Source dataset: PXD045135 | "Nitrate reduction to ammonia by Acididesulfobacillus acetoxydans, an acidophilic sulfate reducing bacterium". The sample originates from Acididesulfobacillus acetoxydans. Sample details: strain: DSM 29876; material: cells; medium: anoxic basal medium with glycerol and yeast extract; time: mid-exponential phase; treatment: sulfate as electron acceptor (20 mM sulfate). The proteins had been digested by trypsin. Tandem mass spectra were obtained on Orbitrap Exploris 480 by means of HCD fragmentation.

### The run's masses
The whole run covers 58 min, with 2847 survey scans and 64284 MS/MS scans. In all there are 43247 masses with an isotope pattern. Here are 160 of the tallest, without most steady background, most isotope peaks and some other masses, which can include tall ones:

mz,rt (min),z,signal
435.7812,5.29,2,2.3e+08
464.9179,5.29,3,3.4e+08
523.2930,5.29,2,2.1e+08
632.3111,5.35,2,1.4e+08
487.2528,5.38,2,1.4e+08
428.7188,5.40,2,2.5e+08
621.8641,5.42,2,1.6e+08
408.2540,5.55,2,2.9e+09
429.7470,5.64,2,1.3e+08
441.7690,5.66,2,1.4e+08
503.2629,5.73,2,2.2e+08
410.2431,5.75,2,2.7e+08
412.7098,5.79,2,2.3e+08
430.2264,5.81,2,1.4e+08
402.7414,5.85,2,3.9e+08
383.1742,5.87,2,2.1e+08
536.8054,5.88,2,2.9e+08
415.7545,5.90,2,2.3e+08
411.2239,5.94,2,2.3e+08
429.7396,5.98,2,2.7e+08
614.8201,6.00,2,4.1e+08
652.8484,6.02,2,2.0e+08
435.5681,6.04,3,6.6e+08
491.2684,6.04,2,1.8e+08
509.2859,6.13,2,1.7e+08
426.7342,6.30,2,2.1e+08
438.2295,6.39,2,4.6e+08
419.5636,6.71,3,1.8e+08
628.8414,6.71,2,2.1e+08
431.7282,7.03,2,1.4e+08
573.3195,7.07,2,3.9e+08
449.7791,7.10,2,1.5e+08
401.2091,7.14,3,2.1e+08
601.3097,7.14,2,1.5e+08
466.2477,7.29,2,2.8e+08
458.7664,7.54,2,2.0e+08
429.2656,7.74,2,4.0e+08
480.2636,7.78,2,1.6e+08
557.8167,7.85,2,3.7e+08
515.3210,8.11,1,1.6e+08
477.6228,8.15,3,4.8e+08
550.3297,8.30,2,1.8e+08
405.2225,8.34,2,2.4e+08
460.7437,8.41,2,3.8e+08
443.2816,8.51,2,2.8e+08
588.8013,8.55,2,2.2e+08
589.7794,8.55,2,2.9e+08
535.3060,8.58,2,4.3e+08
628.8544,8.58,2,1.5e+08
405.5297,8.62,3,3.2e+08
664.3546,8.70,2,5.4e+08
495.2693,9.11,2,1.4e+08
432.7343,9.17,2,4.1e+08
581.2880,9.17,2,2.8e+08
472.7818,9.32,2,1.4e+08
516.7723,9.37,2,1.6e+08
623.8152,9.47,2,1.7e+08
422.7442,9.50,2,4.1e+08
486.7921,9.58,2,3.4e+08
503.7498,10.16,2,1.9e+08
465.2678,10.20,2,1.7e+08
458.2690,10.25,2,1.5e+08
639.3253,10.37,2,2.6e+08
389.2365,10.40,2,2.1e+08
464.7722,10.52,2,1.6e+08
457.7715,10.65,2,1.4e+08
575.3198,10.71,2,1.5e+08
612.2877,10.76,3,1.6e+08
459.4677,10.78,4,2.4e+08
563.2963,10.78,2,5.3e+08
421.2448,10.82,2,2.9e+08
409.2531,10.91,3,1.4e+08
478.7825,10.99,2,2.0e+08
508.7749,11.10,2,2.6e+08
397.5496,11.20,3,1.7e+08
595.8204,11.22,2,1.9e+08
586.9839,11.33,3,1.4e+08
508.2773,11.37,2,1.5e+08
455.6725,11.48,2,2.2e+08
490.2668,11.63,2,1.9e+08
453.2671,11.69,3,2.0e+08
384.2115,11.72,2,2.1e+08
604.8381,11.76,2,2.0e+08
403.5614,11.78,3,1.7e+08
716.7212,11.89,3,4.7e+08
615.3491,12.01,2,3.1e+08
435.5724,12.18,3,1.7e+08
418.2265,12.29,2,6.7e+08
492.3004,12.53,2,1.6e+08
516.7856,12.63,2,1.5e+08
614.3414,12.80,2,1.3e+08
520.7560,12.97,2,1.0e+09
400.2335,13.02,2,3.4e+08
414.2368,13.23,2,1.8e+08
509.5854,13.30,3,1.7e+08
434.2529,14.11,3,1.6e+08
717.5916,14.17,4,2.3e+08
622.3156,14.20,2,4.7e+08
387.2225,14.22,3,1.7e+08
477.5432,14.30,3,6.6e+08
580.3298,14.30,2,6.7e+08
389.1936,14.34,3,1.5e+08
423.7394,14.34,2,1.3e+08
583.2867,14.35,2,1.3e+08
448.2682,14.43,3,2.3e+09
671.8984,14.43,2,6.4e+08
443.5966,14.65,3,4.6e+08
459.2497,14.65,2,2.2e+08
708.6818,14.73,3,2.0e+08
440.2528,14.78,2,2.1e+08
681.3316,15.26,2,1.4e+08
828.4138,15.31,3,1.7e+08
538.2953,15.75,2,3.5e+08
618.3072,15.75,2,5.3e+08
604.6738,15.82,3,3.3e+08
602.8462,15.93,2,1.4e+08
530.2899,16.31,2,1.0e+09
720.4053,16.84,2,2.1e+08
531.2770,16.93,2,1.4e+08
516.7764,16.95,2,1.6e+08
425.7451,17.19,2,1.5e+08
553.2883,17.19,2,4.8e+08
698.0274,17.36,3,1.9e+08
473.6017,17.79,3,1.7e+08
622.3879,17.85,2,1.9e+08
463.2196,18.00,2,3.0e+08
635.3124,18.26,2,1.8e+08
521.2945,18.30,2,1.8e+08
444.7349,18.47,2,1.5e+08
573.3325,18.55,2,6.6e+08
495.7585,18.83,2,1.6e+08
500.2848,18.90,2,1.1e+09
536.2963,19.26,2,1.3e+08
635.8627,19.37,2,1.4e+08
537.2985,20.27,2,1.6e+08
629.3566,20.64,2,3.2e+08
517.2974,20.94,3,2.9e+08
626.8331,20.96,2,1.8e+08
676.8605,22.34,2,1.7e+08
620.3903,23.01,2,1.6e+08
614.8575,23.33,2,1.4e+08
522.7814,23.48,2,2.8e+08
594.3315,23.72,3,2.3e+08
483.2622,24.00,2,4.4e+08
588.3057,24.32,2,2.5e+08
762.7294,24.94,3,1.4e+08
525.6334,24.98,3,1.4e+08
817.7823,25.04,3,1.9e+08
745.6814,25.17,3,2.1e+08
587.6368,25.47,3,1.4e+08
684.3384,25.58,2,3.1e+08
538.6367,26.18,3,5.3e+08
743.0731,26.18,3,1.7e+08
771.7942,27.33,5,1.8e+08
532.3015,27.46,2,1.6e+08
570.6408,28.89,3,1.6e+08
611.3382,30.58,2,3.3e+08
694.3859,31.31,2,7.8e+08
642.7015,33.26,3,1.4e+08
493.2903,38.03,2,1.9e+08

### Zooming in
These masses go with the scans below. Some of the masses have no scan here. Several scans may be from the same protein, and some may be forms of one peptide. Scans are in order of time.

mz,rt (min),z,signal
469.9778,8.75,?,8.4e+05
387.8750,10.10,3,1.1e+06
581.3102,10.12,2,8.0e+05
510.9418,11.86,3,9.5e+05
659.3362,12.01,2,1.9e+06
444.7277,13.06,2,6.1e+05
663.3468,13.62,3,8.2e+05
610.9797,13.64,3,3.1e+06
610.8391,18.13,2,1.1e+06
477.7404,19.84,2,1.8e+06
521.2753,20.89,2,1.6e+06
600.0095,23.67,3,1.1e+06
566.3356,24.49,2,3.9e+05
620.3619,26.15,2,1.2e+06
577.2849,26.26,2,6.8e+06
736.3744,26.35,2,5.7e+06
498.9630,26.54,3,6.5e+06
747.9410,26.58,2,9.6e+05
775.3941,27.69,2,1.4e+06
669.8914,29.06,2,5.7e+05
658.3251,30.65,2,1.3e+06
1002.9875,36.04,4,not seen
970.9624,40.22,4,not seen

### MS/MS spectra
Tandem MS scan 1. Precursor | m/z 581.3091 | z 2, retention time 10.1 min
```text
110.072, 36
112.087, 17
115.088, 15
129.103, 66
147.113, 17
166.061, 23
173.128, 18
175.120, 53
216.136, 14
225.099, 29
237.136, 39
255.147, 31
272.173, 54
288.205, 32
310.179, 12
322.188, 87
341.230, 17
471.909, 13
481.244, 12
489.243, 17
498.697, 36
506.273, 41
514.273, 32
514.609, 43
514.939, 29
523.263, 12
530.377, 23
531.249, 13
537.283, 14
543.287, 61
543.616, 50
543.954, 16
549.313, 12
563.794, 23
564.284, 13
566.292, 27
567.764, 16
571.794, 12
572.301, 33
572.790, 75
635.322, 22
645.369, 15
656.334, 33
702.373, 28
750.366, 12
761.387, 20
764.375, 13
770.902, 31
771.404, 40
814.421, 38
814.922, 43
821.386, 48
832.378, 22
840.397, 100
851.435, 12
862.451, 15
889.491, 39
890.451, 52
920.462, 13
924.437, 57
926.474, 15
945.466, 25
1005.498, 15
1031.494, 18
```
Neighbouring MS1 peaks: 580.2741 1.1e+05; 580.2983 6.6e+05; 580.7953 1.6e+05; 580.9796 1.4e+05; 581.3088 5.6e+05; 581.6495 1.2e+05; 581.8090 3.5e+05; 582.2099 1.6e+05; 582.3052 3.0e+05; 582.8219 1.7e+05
Best candidate: LARGEEFSPR, probability 0.99
From: Glycosyl transferase 2 (DEACI_0997, A0A8S0WM29)
Peak identities: 112.087 -> R-NH3 immonium; 175.120 -> y1; 255.147 -> y2-NH3; 272.173 -> y2; 341.230 -> b3; 489.243 -> y8 2+; 506.273 -> y4; 572.301 -> precursor-H2O 2+; 572.790 -> precursor-NH3 2+; 635.322 -> y5; 656.334 -> b6; 821.386 -> y7; 862.451 -> a8; 890.451 -> b8; 1031.494 -> y9-NH3

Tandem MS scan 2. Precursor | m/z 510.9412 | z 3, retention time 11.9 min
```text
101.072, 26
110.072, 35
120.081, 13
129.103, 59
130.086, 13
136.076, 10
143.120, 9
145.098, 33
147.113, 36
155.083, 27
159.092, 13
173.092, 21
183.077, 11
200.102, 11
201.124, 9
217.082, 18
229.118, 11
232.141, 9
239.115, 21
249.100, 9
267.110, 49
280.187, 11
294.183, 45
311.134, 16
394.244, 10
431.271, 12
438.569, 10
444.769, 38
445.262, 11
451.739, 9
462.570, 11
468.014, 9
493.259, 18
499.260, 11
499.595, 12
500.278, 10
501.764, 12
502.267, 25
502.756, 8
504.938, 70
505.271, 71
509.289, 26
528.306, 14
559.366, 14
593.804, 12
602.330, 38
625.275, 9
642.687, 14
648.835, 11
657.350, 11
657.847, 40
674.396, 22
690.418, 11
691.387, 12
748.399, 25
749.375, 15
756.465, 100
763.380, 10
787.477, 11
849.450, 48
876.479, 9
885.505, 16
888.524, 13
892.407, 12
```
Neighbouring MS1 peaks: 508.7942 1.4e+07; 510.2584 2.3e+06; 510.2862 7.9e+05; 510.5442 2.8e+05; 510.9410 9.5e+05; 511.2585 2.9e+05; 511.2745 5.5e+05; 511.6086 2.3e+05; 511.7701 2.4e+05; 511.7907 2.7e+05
Best candidate: QAQWETLDKQRK, probability 0.99
From: Nuclease SbcCD subunit C (DEACI_0396, A0A8S0VVR2)
Peak identities: 101.072 -> a1; 129.103 -> y1-H2O; 130.086 -> y1-NH3; 147.113 -> y1; 159.092 -> W immonium; 183.077 -> b2-NH3; 200.102 -> b2; 201.124 -> internal-LD-CO; 229.118 -> internal-LD; 280.187 -> y4 2+; 311.134 -> b3-NH3; 394.244 -> y6 2+; 431.271 -> y3; 444.769 -> y7 2+; 500.278 -> y8-H2O 2+; 504.938 -> precursor-H2O 3+; 505.271 -> precursor-NH3 3+; 509.289 -> y8 2+; 559.366 -> y4; 593.804 -> y9-NH3 2+; 602.330 -> y9 2+; 625.275 -> b5-H2O; 657.350 -> y10-H2O 2+; 657.847 -> y10-NH3 2+; 674.396 -> y5; 787.477 -> y6; 888.524 -> y7

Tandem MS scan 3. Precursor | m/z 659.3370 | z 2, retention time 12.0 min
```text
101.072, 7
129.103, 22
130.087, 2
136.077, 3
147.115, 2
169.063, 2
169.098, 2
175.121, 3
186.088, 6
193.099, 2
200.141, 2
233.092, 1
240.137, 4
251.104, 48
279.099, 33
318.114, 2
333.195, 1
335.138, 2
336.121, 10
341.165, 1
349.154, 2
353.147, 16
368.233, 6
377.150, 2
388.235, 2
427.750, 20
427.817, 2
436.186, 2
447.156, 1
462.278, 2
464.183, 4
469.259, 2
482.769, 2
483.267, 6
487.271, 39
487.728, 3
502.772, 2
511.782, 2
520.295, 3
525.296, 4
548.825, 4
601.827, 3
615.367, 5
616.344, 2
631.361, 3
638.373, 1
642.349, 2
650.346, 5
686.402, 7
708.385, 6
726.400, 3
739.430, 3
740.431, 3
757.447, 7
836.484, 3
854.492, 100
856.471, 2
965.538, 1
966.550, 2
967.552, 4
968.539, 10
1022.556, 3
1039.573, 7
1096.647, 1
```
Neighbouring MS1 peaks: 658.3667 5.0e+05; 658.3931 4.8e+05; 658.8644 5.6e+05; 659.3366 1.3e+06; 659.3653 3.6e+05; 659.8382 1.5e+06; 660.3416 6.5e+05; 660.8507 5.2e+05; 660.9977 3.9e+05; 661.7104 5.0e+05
Best candidate: DYGQPAAKPGWK, probability 0.99
From: Glutamate racemase (murI, A0A8S0XA50)
Peak identities: 101.072 -> Q immonium; 129.103 -> y1-H2O; 130.087 -> y1-NH3; 136.077 -> Y immonium; 147.115 -> y1; 169.098 -> internal-PA; 186.088 -> internal-GQ; 200.141 -> internal-AK; 240.137 -> internal-PAA; 251.104 -> a2; 279.099 -> b2; 318.114 -> b3-H2O; 333.195 -> y2; 336.121 -> b3; 341.165 -> internal-PGW; 349.154 -> internal-YGQ; 368.233 -> internal-PAAK; 427.750 -> y8 2+; 436.186 -> a4; 447.156 -> b4-NH3; 464.183 -> b4; 469.259 -> y4-H2O; 483.267 -> y9-NH3 2+; 487.271 -> y4; 511.782 -> y10-NH3 2+; 520.295 -> y10 2+; 601.827 -> y11 2+; 615.367 -> y5; 650.346 -> precursor-H2O 2+; 686.402 -> y6; 757.447 -> y7; 854.492 -> y8; 965.538 -> y9-NH3; 966.550 -> y9-NH3 13C; 1022.556 -> y10-NH3; 1039.573 -> y10
Probable second peptide in the scan: GYKLDTIHAAAR (2+, m/z 658.36): 175.121 -> y1; 388.235 -> y4; 462.278 -> b4; 525.296 -> y5; 739.430 -> y7

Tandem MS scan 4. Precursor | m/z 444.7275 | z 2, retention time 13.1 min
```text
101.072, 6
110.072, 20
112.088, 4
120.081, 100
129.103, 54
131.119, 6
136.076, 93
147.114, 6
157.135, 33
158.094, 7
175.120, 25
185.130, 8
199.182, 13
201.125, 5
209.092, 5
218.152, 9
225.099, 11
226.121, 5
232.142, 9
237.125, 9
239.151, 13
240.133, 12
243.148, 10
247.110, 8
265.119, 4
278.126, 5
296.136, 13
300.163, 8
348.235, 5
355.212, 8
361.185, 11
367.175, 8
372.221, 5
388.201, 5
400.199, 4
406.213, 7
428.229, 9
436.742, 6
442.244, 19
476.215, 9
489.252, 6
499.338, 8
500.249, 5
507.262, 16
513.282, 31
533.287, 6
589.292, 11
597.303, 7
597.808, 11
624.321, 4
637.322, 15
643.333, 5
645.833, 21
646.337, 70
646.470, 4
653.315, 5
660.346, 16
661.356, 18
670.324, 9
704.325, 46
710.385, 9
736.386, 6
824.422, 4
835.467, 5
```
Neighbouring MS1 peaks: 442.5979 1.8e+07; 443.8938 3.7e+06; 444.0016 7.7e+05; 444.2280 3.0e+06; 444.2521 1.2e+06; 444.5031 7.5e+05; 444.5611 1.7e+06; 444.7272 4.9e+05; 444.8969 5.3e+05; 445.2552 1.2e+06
Best candidate: ALDIDEGR, probability 0.99
From: Nuclease SbcCD subunit C (DEACI_0396, A0A8S0VVR2)
Peak identities: 112.088 -> R-NH3 immonium; 157.135 -> a2; 158.094 -> y1-NH3; 175.120 -> y1; 185.130 -> b2; 232.142 -> y2; 361.185 -> y3; 400.199 -> y7-H2O 2+; 476.215 -> y4; 589.292 -> y5; 704.325 -> y6
Probable second peptide in the scan: NKYTYFASHAK (3+, m/z 443.89): 147.114 -> y1; 218.152 -> y2; 243.148 -> b2; 355.212 -> y3; 406.213 -> b3; 442.244 -> y4; 507.262 -> b4; 513.282 -> y5; 660.346 -> y6; 670.324 -> b5

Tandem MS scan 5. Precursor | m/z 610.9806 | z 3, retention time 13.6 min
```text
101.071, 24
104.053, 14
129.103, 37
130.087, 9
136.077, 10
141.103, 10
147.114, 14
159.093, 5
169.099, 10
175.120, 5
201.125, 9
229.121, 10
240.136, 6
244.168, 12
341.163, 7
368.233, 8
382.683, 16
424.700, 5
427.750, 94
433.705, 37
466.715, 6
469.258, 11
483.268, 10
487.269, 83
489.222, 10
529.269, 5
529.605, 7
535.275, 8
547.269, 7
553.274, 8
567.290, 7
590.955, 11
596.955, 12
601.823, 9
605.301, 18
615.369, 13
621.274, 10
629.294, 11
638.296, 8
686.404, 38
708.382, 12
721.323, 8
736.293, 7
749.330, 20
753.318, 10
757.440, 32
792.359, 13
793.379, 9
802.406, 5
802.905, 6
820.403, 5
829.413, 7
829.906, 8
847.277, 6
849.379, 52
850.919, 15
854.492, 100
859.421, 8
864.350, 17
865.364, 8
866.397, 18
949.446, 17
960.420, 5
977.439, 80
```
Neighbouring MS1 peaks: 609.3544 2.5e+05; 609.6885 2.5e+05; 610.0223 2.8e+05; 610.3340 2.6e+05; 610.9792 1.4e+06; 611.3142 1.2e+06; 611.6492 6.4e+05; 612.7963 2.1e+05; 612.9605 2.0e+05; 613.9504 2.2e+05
Against scan 3, the neutral mass is about 513.26 Da heavier. Shared peaks include that scan's y1, y4, y5, y6, y7, y8, y8 2+ and y11 2+. Moved by the same mass: that scan's b2 to 792.359 (b6 here), b3 to 849.379 (b7 here), b4 to 977.439 (b8 here).
Best candidate: LDERDYGQPAAKPGWK, probability 0.99
From: Glutamate racemase (murI, A0A8S0XA50)
Peak identities: 101.071 -> Q immonium; 129.103 -> y1-H2O; 130.087 -> y1-NH3; 136.077 -> Y immonium; 141.103 -> internal-PA-CO; 147.114 -> y1; 159.093 -> W immonium; 169.099 -> internal-PA; 201.125 -> a2; 229.121 -> b2; 240.136 -> internal-PAA; 341.163 -> internal-PGW; 368.233 -> internal-PAAK; 427.750 -> y8 2+; 469.258 -> y4-H2O; 483.268 -> y9-NH3 2+; 487.269 -> y4; 489.222 -> b8 2+; 601.823 -> y11 2+; 605.301 -> precursor-NH3 3+; 615.369 -> y5; 629.294 -> b5; 686.404 -> y6; 757.440 -> y7; 792.359 -> b6; 849.379 -> b7; 850.919 -> y15-NH3 2+; 854.492 -> y8; 859.421 -> y15 2+; 949.446 -> a8; 960.420 -> b8-NH3; 977.439 -> b8

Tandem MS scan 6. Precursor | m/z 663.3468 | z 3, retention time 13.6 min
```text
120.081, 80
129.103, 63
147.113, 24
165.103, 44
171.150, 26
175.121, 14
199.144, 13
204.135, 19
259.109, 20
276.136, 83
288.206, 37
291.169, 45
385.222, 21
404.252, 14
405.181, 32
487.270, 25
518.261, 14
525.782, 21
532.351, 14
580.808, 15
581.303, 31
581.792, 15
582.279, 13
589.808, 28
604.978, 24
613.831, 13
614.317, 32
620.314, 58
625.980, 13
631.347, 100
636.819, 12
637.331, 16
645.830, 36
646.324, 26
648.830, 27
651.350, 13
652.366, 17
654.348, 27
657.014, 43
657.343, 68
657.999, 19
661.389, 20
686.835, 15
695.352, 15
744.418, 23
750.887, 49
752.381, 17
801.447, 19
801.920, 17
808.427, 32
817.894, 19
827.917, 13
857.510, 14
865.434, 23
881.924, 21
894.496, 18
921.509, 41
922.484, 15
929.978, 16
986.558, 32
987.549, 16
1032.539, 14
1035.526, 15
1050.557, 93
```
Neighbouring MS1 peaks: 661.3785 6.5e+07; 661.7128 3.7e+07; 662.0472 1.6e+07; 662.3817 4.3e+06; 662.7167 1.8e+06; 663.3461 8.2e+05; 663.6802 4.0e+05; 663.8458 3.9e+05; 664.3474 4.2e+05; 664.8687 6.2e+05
Best candidate: RLDERDYGQPAAKPGWK picked at isotope +1, probability 0.50
From: Glutamate racemase (murI, A0A8S0XA50), if the peptide is right
Peak identities: 129.103 -> y1-H2O; 147.113 -> y1; 385.222 -> b3; 487.270 -> y4; 652.366 -> b5-H2O; 657.014 -> precursor-H2O 3+; 657.343 -> precursor-NH3 3+; 686.835 -> b12 2+; 750.887 -> b13 2+; 801.920 -> y14 2+; 827.917 -> b15 2+

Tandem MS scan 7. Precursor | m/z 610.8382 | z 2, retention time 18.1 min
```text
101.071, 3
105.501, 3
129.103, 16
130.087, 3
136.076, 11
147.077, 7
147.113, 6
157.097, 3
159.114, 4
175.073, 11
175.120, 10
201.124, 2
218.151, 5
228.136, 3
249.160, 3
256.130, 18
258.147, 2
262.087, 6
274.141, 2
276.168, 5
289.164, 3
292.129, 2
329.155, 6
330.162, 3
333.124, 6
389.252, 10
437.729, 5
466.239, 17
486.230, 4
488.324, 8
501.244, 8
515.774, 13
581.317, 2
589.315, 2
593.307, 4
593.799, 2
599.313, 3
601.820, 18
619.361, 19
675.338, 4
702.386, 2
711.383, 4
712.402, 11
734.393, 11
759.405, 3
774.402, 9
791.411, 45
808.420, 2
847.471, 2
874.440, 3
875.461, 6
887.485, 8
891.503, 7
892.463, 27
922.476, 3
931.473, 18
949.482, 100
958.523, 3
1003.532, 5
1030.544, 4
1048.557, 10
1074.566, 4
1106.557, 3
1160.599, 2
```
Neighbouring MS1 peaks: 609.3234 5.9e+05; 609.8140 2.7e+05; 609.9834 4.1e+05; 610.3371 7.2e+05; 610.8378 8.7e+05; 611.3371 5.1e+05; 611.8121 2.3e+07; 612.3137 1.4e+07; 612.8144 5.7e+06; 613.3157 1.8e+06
Best candidate: RVDDLLYQAK, probability 0.90
From: Stage 0 sporulation protein A homolog (DEACI_2888, A0A8S0VXV7)
Peak identities: 101.071 -> Q immonium; 129.103 -> y1-H2O; 130.087 -> y1-NH3; 136.076 -> Y immonium; 147.113 -> y1; 201.124 -> y2-NH3; 218.151 -> y2; 486.230 -> b4; 599.313 -> b5; 601.820 -> precursor-H2O 2+; 712.402 -> b6; 847.471 -> a7; 875.461 -> b7; 1003.532 -> b8; 1074.566 -> b9
Probable second peptide in the scan: SSVGTGDMVLTR (2+, m/z 611.81): 175.073 -> b2; 175.120 -> y1; 274.141 -> b3; 276.168 -> y2; 389.252 -> y3; 488.324 -> y4; 619.361 -> y5; 734.393 -> y6; 791.411 -> y7; 892.463 -> y8; 949.482 -> y9; 1048.557 -> y10

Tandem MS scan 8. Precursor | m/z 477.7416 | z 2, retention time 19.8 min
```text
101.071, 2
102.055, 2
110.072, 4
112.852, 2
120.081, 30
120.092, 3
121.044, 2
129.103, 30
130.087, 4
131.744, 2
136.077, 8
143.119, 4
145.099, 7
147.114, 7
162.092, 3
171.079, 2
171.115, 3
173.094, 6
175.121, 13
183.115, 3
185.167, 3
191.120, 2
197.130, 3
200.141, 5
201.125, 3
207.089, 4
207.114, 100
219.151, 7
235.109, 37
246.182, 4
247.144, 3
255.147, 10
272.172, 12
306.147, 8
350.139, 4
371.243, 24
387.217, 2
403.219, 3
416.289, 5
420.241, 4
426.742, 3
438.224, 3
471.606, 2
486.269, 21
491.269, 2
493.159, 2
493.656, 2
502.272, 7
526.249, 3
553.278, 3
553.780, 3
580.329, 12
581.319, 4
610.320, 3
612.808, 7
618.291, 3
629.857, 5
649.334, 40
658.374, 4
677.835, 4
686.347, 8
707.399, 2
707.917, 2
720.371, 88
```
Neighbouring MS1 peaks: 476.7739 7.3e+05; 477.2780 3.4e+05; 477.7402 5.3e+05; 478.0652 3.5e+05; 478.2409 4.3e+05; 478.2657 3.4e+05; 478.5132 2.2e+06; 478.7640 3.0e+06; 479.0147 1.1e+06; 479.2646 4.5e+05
Best candidate: SFAYDVPR, probability 0.99
From: Glycosyl transferase 2 (DEACI_0997, A0A8S0WM29)
Peak identities: 120.081 -> F immonium; 136.077 -> Y immonium; 175.121 -> y1; 197.130 -> internal-VP; 207.114 -> a2; 235.109 -> b2; 255.147 -> y2-NH3; 272.172 -> y2; 306.147 -> b3; 350.139 -> internal-AYD; 371.243 -> y3; 486.269 -> y4; 649.334 -> y5; 720.371 -> y6

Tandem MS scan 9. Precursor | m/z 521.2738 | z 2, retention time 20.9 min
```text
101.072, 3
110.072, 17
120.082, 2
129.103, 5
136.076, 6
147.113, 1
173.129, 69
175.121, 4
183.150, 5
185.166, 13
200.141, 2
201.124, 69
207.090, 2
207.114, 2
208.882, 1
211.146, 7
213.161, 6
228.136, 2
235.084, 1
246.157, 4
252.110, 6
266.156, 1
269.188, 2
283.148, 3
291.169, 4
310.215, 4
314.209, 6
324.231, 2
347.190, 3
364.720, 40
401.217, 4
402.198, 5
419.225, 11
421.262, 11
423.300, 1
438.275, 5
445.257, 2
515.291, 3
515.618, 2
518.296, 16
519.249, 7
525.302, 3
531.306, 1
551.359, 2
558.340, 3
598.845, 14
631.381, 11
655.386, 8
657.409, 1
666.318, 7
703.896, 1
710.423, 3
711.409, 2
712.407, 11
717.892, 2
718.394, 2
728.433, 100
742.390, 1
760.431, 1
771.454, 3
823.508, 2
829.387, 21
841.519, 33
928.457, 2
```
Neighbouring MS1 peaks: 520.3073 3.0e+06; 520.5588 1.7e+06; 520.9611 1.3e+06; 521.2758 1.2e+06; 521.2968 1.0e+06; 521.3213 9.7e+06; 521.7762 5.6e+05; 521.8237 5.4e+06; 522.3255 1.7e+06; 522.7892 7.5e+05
Best candidate: IVYFGDTAR, probability 0.90
From: Glutamate racemase (murI, A0A8S0XA50)
Peak identities: 120.082 -> F immonium; 136.076 -> Y immonium; 175.121 -> y1; 185.166 -> a2; 213.161 -> b2; 246.157 -> y2; 519.249 -> y5; 666.318 -> y6; 829.387 -> y7; 928.457 -> y8
Probable second peptide in the scan: TVLPLVQSGK (2+, m/z 521.32): 147.113 -> y1; 201.124 -> b2; 291.169 -> y3; 314.209 -> b3; 419.225 -> y4; 518.296 -> y5; 631.381 -> y6; 728.433 -> y7; 841.519 -> y8

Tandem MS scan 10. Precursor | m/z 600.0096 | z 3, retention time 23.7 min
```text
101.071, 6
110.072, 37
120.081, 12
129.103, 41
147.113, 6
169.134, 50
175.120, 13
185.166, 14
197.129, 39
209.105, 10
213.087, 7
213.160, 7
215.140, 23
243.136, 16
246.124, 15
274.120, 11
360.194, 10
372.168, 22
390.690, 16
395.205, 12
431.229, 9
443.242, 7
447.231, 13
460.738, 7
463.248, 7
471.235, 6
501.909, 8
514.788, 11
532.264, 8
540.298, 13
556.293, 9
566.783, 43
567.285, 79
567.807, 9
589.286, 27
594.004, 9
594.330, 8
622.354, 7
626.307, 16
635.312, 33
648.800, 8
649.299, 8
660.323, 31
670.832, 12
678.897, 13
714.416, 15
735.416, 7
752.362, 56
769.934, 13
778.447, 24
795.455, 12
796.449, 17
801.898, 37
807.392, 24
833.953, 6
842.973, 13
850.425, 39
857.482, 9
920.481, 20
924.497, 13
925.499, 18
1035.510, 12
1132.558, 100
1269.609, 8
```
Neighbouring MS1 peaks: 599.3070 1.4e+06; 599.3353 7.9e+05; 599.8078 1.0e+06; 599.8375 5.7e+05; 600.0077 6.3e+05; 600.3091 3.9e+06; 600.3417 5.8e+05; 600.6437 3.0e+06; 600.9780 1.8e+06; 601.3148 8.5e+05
Best candidate: LEQAIQLEKEIAERK, probability 0.99
From: Nuclease SbcCD subunit C (DEACI_0396, A0A8S0VVR2)
Peak identities: 101.071 -> Q immonium; 129.103 -> y1-H2O; 147.113 -> y1; 215.140 -> a2; 243.136 -> b2; 594.004 -> precursor-H2O 3+; 594.330 -> precursor-NH3 3+; 622.354 -> y10 2+; 678.897 -> y11 2+; 714.416 -> y12 2+; 769.934 -> y13-NH3 2+; 778.447 -> y13 2+; 796.449 -> b7; 833.953 -> y14-H2O 2+; 842.973 -> y14 2+; 925.499 -> b8
Probable second peptide in the scan: VPVYAHPDLFAGHYGR (3+, m/z 600.31): 175.120 -> y1; 197.129 -> b2; 395.205 -> y3; 532.264 -> y4; 589.286 -> y5; 660.323 -> y6; 807.392 -> y7; 920.481 -> y8; 1132.558 -> y10; 1269.609 -> y11

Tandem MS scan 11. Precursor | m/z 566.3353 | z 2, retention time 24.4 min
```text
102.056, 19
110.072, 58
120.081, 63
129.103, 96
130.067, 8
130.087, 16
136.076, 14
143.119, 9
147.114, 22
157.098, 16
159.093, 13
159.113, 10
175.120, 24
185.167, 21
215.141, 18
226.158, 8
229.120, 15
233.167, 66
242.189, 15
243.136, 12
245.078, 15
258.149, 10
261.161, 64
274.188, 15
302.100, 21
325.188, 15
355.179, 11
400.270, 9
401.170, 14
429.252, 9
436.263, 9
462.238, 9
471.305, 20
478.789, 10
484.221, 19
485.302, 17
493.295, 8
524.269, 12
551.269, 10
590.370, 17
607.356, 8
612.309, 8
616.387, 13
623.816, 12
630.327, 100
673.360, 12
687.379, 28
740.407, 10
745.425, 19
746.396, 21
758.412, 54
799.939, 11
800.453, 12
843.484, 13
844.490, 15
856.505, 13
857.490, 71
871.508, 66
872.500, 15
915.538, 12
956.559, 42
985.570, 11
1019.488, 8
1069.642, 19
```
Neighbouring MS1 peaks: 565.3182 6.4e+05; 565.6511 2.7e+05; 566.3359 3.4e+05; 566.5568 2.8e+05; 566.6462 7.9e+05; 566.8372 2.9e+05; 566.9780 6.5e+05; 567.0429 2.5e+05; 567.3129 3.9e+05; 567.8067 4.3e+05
Best candidate: FLIKPAWEK, probability 0.99
From: Ribosomal protein L11 methyltransferase (prmA, A0ABM9RBD7)
Peak identities: 102.056 -> E immonium; 120.081 -> F immonium; 129.103 -> y1-H2O; 130.087 -> y1-NH3; 147.114 -> y1; 159.093 -> W immonium; 233.167 -> a2; 258.149 -> y2-H2O; 261.161 -> b2; 355.179 -> internal-PAW; 436.263 -> y7 2+; 462.238 -> y3; 484.221 -> internal-PAWE; 612.309 -> y5-H2O; 630.327 -> y5; 740.407 -> y6-H2O; 758.412 -> y6; 856.505 -> b7; 871.508 -> y7; 985.570 -> b8

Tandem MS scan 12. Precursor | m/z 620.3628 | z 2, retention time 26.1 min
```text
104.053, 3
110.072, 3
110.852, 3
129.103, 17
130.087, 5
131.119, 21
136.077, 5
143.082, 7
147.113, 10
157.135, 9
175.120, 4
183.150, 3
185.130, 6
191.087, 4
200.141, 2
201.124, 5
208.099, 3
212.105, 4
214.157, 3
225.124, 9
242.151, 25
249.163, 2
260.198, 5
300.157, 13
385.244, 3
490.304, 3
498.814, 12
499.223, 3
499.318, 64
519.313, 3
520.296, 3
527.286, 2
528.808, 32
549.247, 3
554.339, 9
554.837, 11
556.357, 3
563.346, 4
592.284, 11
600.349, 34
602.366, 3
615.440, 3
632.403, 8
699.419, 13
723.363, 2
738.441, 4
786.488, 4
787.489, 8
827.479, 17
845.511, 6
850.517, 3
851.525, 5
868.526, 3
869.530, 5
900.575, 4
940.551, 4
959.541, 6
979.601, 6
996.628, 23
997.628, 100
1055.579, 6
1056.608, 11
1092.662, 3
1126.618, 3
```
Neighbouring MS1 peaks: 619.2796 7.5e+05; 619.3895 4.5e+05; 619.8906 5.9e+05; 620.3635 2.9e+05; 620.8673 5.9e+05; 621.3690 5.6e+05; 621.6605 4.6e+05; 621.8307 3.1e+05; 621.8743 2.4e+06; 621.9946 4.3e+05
Best candidate: LADIQVPSLQR, probability 0.99
From: Nuclease SbcCD subunit C (DEACI_0396, A0A8S0VVR2)
Peak identities: 157.135 -> a2; 175.120 -> y1; 185.130 -> b2; 300.157 -> b3; 600.349 -> y5; 699.419 -> y6; 827.479 -> y7; 940.551 -> y8; 1055.579 -> y9; 1126.618 -> y10
Probable second peptide in the scan: LAPNNVLTSALK (2+, m/z 620.87): 147.113 -> y1; 260.198 -> y2; 519.313 -> y5; 632.403 -> y6; 845.511 -> y8; 1056.608 -> y10

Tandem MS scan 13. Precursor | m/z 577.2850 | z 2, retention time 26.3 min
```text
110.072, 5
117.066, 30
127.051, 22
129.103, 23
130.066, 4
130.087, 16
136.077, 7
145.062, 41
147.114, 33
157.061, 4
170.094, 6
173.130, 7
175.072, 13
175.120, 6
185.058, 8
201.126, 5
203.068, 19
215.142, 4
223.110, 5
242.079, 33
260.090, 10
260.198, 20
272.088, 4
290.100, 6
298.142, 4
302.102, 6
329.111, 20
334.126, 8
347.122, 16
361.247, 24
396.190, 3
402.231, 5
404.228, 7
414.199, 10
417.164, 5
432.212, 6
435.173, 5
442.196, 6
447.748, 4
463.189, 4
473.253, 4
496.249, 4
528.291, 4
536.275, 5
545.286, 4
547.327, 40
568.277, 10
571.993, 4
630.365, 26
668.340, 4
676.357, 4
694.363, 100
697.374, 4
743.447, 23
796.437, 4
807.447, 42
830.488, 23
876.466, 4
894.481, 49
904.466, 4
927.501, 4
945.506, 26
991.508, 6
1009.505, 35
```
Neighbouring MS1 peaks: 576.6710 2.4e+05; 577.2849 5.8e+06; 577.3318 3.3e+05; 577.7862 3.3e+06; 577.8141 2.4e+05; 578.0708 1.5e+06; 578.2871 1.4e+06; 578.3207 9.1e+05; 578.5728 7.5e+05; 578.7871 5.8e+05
Best candidate: GSDSIM[Oxidation]WTLK, probability 0.99
From: Adenylyl-sulfate reductase (DEACI_0464, A0A8S0Y1R2)
Peak identities: 117.066 -> a2; 127.051 -> b2-H2O; 129.103 -> y1-H2O; 130.087 -> y1-NH3; 145.062 -> b2; 147.114 -> y1; 173.130 -> internal-SI-CO; 175.072 -> internal-SD-CO; 185.058 -> internal-SD-H2O; 201.126 -> internal-SI; 203.068 -> internal-SD; 215.142 -> internal-TL; 242.079 -> b3-H2O; 260.090 -> b3; 260.198 -> y2; 272.088 -> internal-SDS-H2O; 290.100 -> internal-SDS; 329.111 -> b4-H2O; 334.126 -> internal-M[Oxidation]W; 347.122 -> b4; 361.247 -> y3; 404.228 -> y6 2+; 417.164 -> internal-M[Oxidation]WT-H2O; 435.173 -> internal-M[Oxidation]WT; 442.196 -> b5-H2O; 447.748 -> y7 2+; 463.189 -> internal-DSIM[Oxidation]; 496.249 -> y8-H2O 2+; 545.286 -> precursor-CH4SO 2+; 547.327 -> y4; 568.277 -> precursor-H2O 2+; 630.365 -> y5-CH4SO; 676.357 -> y5-H2O; 694.363 -> y5; 743.447 -> y6-CH4SO; 807.447 -> y6; 830.488 -> y7-CH4SO; 876.466 -> y7-H2O; 894.481 -> y7; 945.506 -> y8-CH4SO; 1009.505 -> y8

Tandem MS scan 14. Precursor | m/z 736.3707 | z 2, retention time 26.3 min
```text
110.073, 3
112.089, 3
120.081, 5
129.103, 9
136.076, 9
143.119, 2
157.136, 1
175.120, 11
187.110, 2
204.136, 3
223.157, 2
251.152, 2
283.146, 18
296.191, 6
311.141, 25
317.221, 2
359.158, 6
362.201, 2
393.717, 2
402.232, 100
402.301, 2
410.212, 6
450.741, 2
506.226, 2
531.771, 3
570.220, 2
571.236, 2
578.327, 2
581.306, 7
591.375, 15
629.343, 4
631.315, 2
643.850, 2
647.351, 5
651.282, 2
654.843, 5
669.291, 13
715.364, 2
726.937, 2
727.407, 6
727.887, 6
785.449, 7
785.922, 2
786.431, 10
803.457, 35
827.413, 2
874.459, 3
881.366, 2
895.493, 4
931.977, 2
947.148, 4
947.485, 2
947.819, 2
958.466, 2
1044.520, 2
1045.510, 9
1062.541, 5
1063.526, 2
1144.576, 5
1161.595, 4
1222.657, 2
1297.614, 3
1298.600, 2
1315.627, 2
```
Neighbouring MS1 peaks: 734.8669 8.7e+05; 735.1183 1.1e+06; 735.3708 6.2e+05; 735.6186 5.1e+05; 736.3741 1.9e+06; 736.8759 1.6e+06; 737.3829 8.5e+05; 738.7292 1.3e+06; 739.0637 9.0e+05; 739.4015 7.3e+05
Best candidate: YFVSGDPDLFRR, probability 0.99
From: Glutamate racemase (murI, A0A8S0XA50)
Peak identities: 112.089 -> R-NH3 immonium; 120.081 -> F immonium; 136.076 -> Y immonium; 175.120 -> y1; 187.110 -> internal-VS; 283.146 -> a2; 311.141 -> b2; 359.158 -> internal-VSGD; 393.717 -> y6-NH3 2+; 402.232 -> y6 2+; 410.212 -> b3; 450.741 -> y7-H2O 2+; 531.771 -> y9 2+; 581.306 -> y10 2+; 591.375 -> y4; 629.343 -> internal-PDLFR; 651.282 -> b6-H2O; 654.843 -> y11 2+; 669.291 -> b6; 785.449 -> y6-H2O; 786.431 -> y6-NH3; 803.457 -> y6; 881.366 -> b8; 958.466 -> y8-NH3; 1044.520 -> y9-H2O; 1045.510 -> y9-NH3; 1062.541 -> y9; 1144.576 -> y10-NH3; 1161.595 -> y10; 1297.614 -> b11

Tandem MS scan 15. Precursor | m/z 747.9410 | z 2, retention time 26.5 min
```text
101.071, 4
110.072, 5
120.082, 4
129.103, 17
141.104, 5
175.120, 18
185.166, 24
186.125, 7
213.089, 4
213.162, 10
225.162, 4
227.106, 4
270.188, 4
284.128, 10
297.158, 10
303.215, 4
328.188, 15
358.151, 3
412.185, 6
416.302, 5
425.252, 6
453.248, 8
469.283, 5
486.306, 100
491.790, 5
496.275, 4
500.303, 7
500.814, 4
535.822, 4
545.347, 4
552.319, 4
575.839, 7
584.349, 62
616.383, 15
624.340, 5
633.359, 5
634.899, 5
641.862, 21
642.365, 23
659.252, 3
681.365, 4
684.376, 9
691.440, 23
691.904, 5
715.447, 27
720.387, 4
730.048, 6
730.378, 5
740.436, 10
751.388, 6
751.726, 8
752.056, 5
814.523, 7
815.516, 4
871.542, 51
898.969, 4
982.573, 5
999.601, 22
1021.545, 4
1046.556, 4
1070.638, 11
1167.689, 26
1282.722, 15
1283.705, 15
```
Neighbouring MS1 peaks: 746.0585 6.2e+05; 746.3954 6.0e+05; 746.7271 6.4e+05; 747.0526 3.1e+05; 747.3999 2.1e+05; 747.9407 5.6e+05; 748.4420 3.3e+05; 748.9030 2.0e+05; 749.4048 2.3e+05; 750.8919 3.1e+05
Best candidate: LVDPAQGVVAELKR, probability 0.99
From: Glutamate racemase (murI, A0A8S0XA50)
Peak identities: 101.071 -> Q immonium; 175.120 -> y1; 185.166 -> a2; 213.089 -> internal-DP; 213.162 -> b2; 284.128 -> internal-DPA; 297.158 -> internal-PAQ; 303.215 -> y2; 328.188 -> b3; 412.185 -> internal-DPAQ; 416.302 -> y3; 453.248 -> internal-PAQGV; 491.790 -> y9-NH3 2+; 496.275 -> b5; 500.303 -> y9 2+; 535.822 -> y10 2+; 545.347 -> y4; 552.319 -> internal-PAQGVV; 575.839 -> y11-NH3 2+; 584.349 -> y11 2+; 616.383 -> y5; 624.340 -> b6; 633.359 -> y12-NH3 2+; 641.862 -> y12 2+; 642.365 -> y12 2+ 13C; 681.365 -> b7; 715.447 -> y6; 814.523 -> y7; 871.542 -> y8; 982.573 -> y9-NH3; 999.601 -> y9; 1070.638 -> y10; 1167.689 -> y11; 1282.722 -> y12

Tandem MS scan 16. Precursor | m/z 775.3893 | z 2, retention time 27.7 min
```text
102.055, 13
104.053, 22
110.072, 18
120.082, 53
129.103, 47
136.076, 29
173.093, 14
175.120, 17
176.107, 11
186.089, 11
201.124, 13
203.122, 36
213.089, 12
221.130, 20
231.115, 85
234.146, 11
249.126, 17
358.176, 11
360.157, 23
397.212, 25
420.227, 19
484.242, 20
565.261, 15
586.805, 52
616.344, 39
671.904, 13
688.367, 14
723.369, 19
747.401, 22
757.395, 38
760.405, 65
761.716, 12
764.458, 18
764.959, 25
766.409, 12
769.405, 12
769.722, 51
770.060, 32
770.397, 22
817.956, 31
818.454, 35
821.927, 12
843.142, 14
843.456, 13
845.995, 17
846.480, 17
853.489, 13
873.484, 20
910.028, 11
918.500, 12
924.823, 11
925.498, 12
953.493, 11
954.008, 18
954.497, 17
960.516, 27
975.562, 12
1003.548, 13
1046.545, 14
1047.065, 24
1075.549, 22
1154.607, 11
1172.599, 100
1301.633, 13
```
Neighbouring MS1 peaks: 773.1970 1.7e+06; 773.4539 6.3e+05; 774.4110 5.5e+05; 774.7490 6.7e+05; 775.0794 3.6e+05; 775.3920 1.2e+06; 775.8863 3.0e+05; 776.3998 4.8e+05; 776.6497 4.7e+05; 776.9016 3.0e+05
Best candidate: FTEPDSLGSPVWSK, probability 0.99
From: Adenylyl-sulfate reductase (DEACI_0464, A0A8S0Y1R2)
Peak identities: 102.055 -> E immonium; 120.082 -> F immonium; 129.103 -> y1-H2O; 221.130 -> a2; 231.115 -> b2-H2O; 234.146 -> y2; 249.126 -> b2; 360.157 -> b3-H2O; 420.227 -> y3; 586.805 -> y11 2+; 616.344 -> y5; 760.405 -> y7; 873.484 -> y8; 960.516 -> y9; 1075.549 -> y10; 1154.607 -> y11-H2O; 1172.599 -> y11; 1301.633 -> y12

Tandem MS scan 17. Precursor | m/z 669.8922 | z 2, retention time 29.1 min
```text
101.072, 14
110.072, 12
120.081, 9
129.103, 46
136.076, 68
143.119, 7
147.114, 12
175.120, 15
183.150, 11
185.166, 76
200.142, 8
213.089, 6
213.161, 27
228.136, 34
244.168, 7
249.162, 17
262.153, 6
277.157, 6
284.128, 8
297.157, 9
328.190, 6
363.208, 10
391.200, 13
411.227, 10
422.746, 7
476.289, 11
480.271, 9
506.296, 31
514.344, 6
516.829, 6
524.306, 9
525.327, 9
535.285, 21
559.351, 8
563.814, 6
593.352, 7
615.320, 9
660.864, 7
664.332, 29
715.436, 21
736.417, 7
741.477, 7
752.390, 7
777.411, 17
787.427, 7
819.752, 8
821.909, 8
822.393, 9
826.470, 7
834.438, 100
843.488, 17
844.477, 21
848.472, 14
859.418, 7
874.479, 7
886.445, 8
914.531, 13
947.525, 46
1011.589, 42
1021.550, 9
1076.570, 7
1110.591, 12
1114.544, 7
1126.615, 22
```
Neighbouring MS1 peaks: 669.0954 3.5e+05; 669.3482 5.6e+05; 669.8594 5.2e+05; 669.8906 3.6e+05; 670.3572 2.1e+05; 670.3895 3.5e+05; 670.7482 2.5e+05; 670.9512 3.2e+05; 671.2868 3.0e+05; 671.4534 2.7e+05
Compared with scan 15, this peptide measures about 156.10 Da lighter. The peaks in common include scan 15's b2 and b3. Shifted by that mass: scan 15's y2 to 147.114 (y1 here), y6 to 559.351 (y5 here), y8 to 715.436 (y7 here), y9 to 843.488 (y8 here), y10 to 914.531 (y9 here).
Best candidate: LVDPAQGVVAELK, probability 0.99
From: Glutamate racemase (murI, A0A8S0XA50)
Peak identities: 101.072 -> Q immonium; 129.103 -> y1-H2O; 147.114 -> y1; 185.166 -> a2; 213.161 -> b2; 284.128 -> internal-DPA; 297.157 -> internal-PAQ; 328.190 -> b3; 506.296 -> y10 2+; 559.351 -> y5; 563.814 -> y11 2+; 664.332 -> b7-NH3; 715.436 -> y7; 826.470 -> y8-NH3; 843.488 -> y8; 914.531 -> y9; 1011.589 -> y10; 1126.615 -> y11

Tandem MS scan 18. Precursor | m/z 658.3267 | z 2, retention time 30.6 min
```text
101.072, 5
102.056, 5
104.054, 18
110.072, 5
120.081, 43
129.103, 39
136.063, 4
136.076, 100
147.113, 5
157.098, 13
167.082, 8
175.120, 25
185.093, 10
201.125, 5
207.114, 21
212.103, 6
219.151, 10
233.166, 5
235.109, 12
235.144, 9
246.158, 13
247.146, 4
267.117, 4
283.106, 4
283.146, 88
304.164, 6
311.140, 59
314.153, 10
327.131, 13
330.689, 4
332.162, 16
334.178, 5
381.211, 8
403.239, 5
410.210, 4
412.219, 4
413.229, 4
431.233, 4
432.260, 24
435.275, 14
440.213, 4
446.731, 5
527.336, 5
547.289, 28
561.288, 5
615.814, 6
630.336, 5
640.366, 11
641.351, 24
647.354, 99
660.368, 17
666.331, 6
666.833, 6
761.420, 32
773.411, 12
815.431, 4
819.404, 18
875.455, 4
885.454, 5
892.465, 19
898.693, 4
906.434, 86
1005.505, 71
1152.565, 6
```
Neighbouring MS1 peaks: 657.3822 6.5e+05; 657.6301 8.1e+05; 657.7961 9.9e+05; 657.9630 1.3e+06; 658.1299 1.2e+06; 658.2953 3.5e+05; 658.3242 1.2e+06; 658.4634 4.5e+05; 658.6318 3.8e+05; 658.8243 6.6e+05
Compared with scan 14, the neutral mass is about 156.09 Da lighter. Shared peaks include that scan's b2, b3 and y1. Moved by the same mass: that scan's y6 to 647.354 (y5 here), y9 to 906.434 (y8 here), y10 to 1005.505 (y9 here).
Best candidate: YFVSGDPDLFR, probability 0.99
From: Glutamate racemase (murI, A0A8S0XA50)
Peak identities: 120.081 -> F immonium; 136.076 -> Y immonium; 175.120 -> y1; 219.151 -> internal-FV-CO; 247.146 -> internal-FV; 283.146 -> a2; 311.140 -> b2; 334.178 -> internal-FVS; 410.210 -> b3; 435.275 -> y3; 630.336 -> y5-NH3; 647.354 -> y5; 819.404 -> y7; 906.434 -> y8; 1005.505 -> y9; 1152.565 -> y10

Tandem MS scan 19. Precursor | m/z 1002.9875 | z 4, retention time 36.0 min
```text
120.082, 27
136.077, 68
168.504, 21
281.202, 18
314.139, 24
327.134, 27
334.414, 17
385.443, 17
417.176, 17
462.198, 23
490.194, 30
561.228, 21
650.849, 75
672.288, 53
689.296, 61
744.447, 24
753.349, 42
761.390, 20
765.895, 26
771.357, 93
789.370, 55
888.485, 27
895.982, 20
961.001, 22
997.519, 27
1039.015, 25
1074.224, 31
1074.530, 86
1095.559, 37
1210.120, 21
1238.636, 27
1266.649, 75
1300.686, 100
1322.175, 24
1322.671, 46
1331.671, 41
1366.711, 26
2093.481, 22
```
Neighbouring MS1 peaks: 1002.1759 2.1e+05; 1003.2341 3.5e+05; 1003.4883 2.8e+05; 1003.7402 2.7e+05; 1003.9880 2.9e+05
Best candidate: TTEEGTAVPDGGYAQGGDINGVELFTEPDSLGSPVWSKK, probability 0.60
From: Adenylyl-sulfate reductase (DEACI_0464, A0A8S0Y1R2), if the peptide is right
Peak identities: 120.082 -> F immonium; 136.077 -> Y immonium; 314.139 -> b3-H2O; 490.194 -> internal-PDGGY; 561.228 -> internal-PDGGYA; 650.849 -> y12 2+; 672.288 -> b7-H2O; 744.447 -> y6; 765.895 -> y14 2+; 771.357 -> b8-H2O; 789.370 -> b8; 888.485 -> y8; 895.982 -> y16 2+; 1095.559 -> y20 2+; 1266.649 -> y24 2+; 1300.686 -> y12; 1322.175 -> y25-NH3 2+; 1322.671 -> y25-NH3 2+ 13C

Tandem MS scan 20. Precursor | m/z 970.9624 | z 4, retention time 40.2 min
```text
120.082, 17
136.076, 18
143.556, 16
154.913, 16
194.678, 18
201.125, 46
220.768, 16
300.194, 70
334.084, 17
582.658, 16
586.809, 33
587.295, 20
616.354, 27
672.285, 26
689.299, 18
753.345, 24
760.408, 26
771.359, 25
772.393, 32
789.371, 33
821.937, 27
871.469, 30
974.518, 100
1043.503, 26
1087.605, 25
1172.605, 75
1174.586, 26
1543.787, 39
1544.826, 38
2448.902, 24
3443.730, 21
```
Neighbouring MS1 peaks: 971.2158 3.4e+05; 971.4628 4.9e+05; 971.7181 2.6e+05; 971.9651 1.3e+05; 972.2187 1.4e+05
Compared with scan 16, the neutral mass is about 2331.06 Da heavier. Shared peaks include that scan's y5, y7, y11 and y11 2+.
Best candidate: TTEEGTAVPDGGYAQGGDINGVELFTEPDSLGSPVWSK, probability 0.60
From: Adenylyl-sulfate reductase (DEACI_0464, A0A8S0Y1R2), if the peptide is right
Peak identities: 120.082 -> F immonium; 136.076 -> Y immonium; 586.809 -> y11 2+; 616.354 -> y5; 672.285 -> b7-H2O; 760.408 -> y7; 771.359 -> b8-H2O; 789.371 -> b8; 1172.605 -> y11

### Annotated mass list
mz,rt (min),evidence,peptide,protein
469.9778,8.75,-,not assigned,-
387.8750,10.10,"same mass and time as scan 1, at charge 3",LARGEEFSPR,Glycosyl transferase 2 (A0A8S0WM29)
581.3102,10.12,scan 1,LARGEEFSPR,Glycosyl transferase 2 (A0A8S0WM29)
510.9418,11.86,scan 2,QAQWETLDKQRK,Nuclease SbcCD subunit C (A0A8S0VVR2)
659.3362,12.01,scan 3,DYGQPAAKPGWK,murI
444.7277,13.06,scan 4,ALDIDEGR,Nuclease SbcCD subunit C (A0A8S0VVR2)
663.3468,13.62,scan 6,RLDERDYGQPAAKPGWK picked at isotope +1 (uncertain),"murI, if the peptide is right"
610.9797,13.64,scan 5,LDERDYGQPAAKPGWK,murI
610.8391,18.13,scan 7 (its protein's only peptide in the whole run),RVDDLLYQAK,Stage 0 sporulation protein A homolog (A0A8S0VXV7) (rests on one peptide)
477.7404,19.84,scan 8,SFAYDVPR,Glycosyl transferase 2 (A0A8S0WM29)
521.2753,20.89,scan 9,IVYFGDTAR,murI
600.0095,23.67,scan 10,LEQAIQLEKEIAERK,Nuclease SbcCD subunit C (A0A8S0VVR2)
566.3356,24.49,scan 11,FLIKPAWEK,prmA
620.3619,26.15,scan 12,LADIQVPSLQR,Nuclease SbcCD subunit C (A0A8S0VVR2)
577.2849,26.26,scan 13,GSDSIM[Oxidation]WTLK,Adenylyl-sulfate reductase (A0A8S0Y1R2)
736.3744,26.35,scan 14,YFVSGDPDLFRR,murI
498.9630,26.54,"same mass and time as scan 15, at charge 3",LVDPAQGVVAELKR,murI
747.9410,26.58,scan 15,LVDPAQGVVAELKR,murI
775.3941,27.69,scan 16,FTEPDSLGSPVWSK,Adenylyl-sulfate reductase (A0A8S0Y1R2)
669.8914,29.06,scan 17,LVDPAQGVVAELK,murI
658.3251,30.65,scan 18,YFVSGDPDLFR,murI
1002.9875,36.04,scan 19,TTEEGTAVPDGGYAQGGDINGVELFTEPDSLGSPVWSKK (uncertain),"Adenylyl-sulfate reductase (A0A8S0Y1R2), if the peptide is right"
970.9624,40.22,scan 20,TTEEGTAVPDGGYAQGGDINGVELFTEPDSLGSPVWSK (uncertain),"Adenylyl-sulfate reductase (A0A8S0Y1R2), if the peptide is right"

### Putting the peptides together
- Scans 1 and 8: 2 peptides of Glycosyl transferase 2 (DEACI_0997, A0A8S0WM29). These scans cover residues 186-195 and 258-265 of its 386 residues.
- Scans 2, 4, 10 and 12: 4 peptides of Nuclease SbcCD subunit C (DEACI_0396, A0A8S0VVR2). These scans cover residues 354-368, 413-423, 844-851 and 1019-1030 of its 1204 residues.
- Scans 3, 5, 9, 14, 15, 17 and 18: 7 peptides of Glutamate racemase (murI, A0A8S0XA50). These scans cover residues 34-42, 227-240, 245-260 and 263-274 of its 294 residues. Scan 6 may belong here too.
- Scans 13 and 16: 2 peptides of Adenylyl-sulfate reductase (DEACI_0464, A0A8S0Y1R2). These scans cover residues 82-91 and 130-143 of its 146 residues. Scans 19 and 20 may belong here too.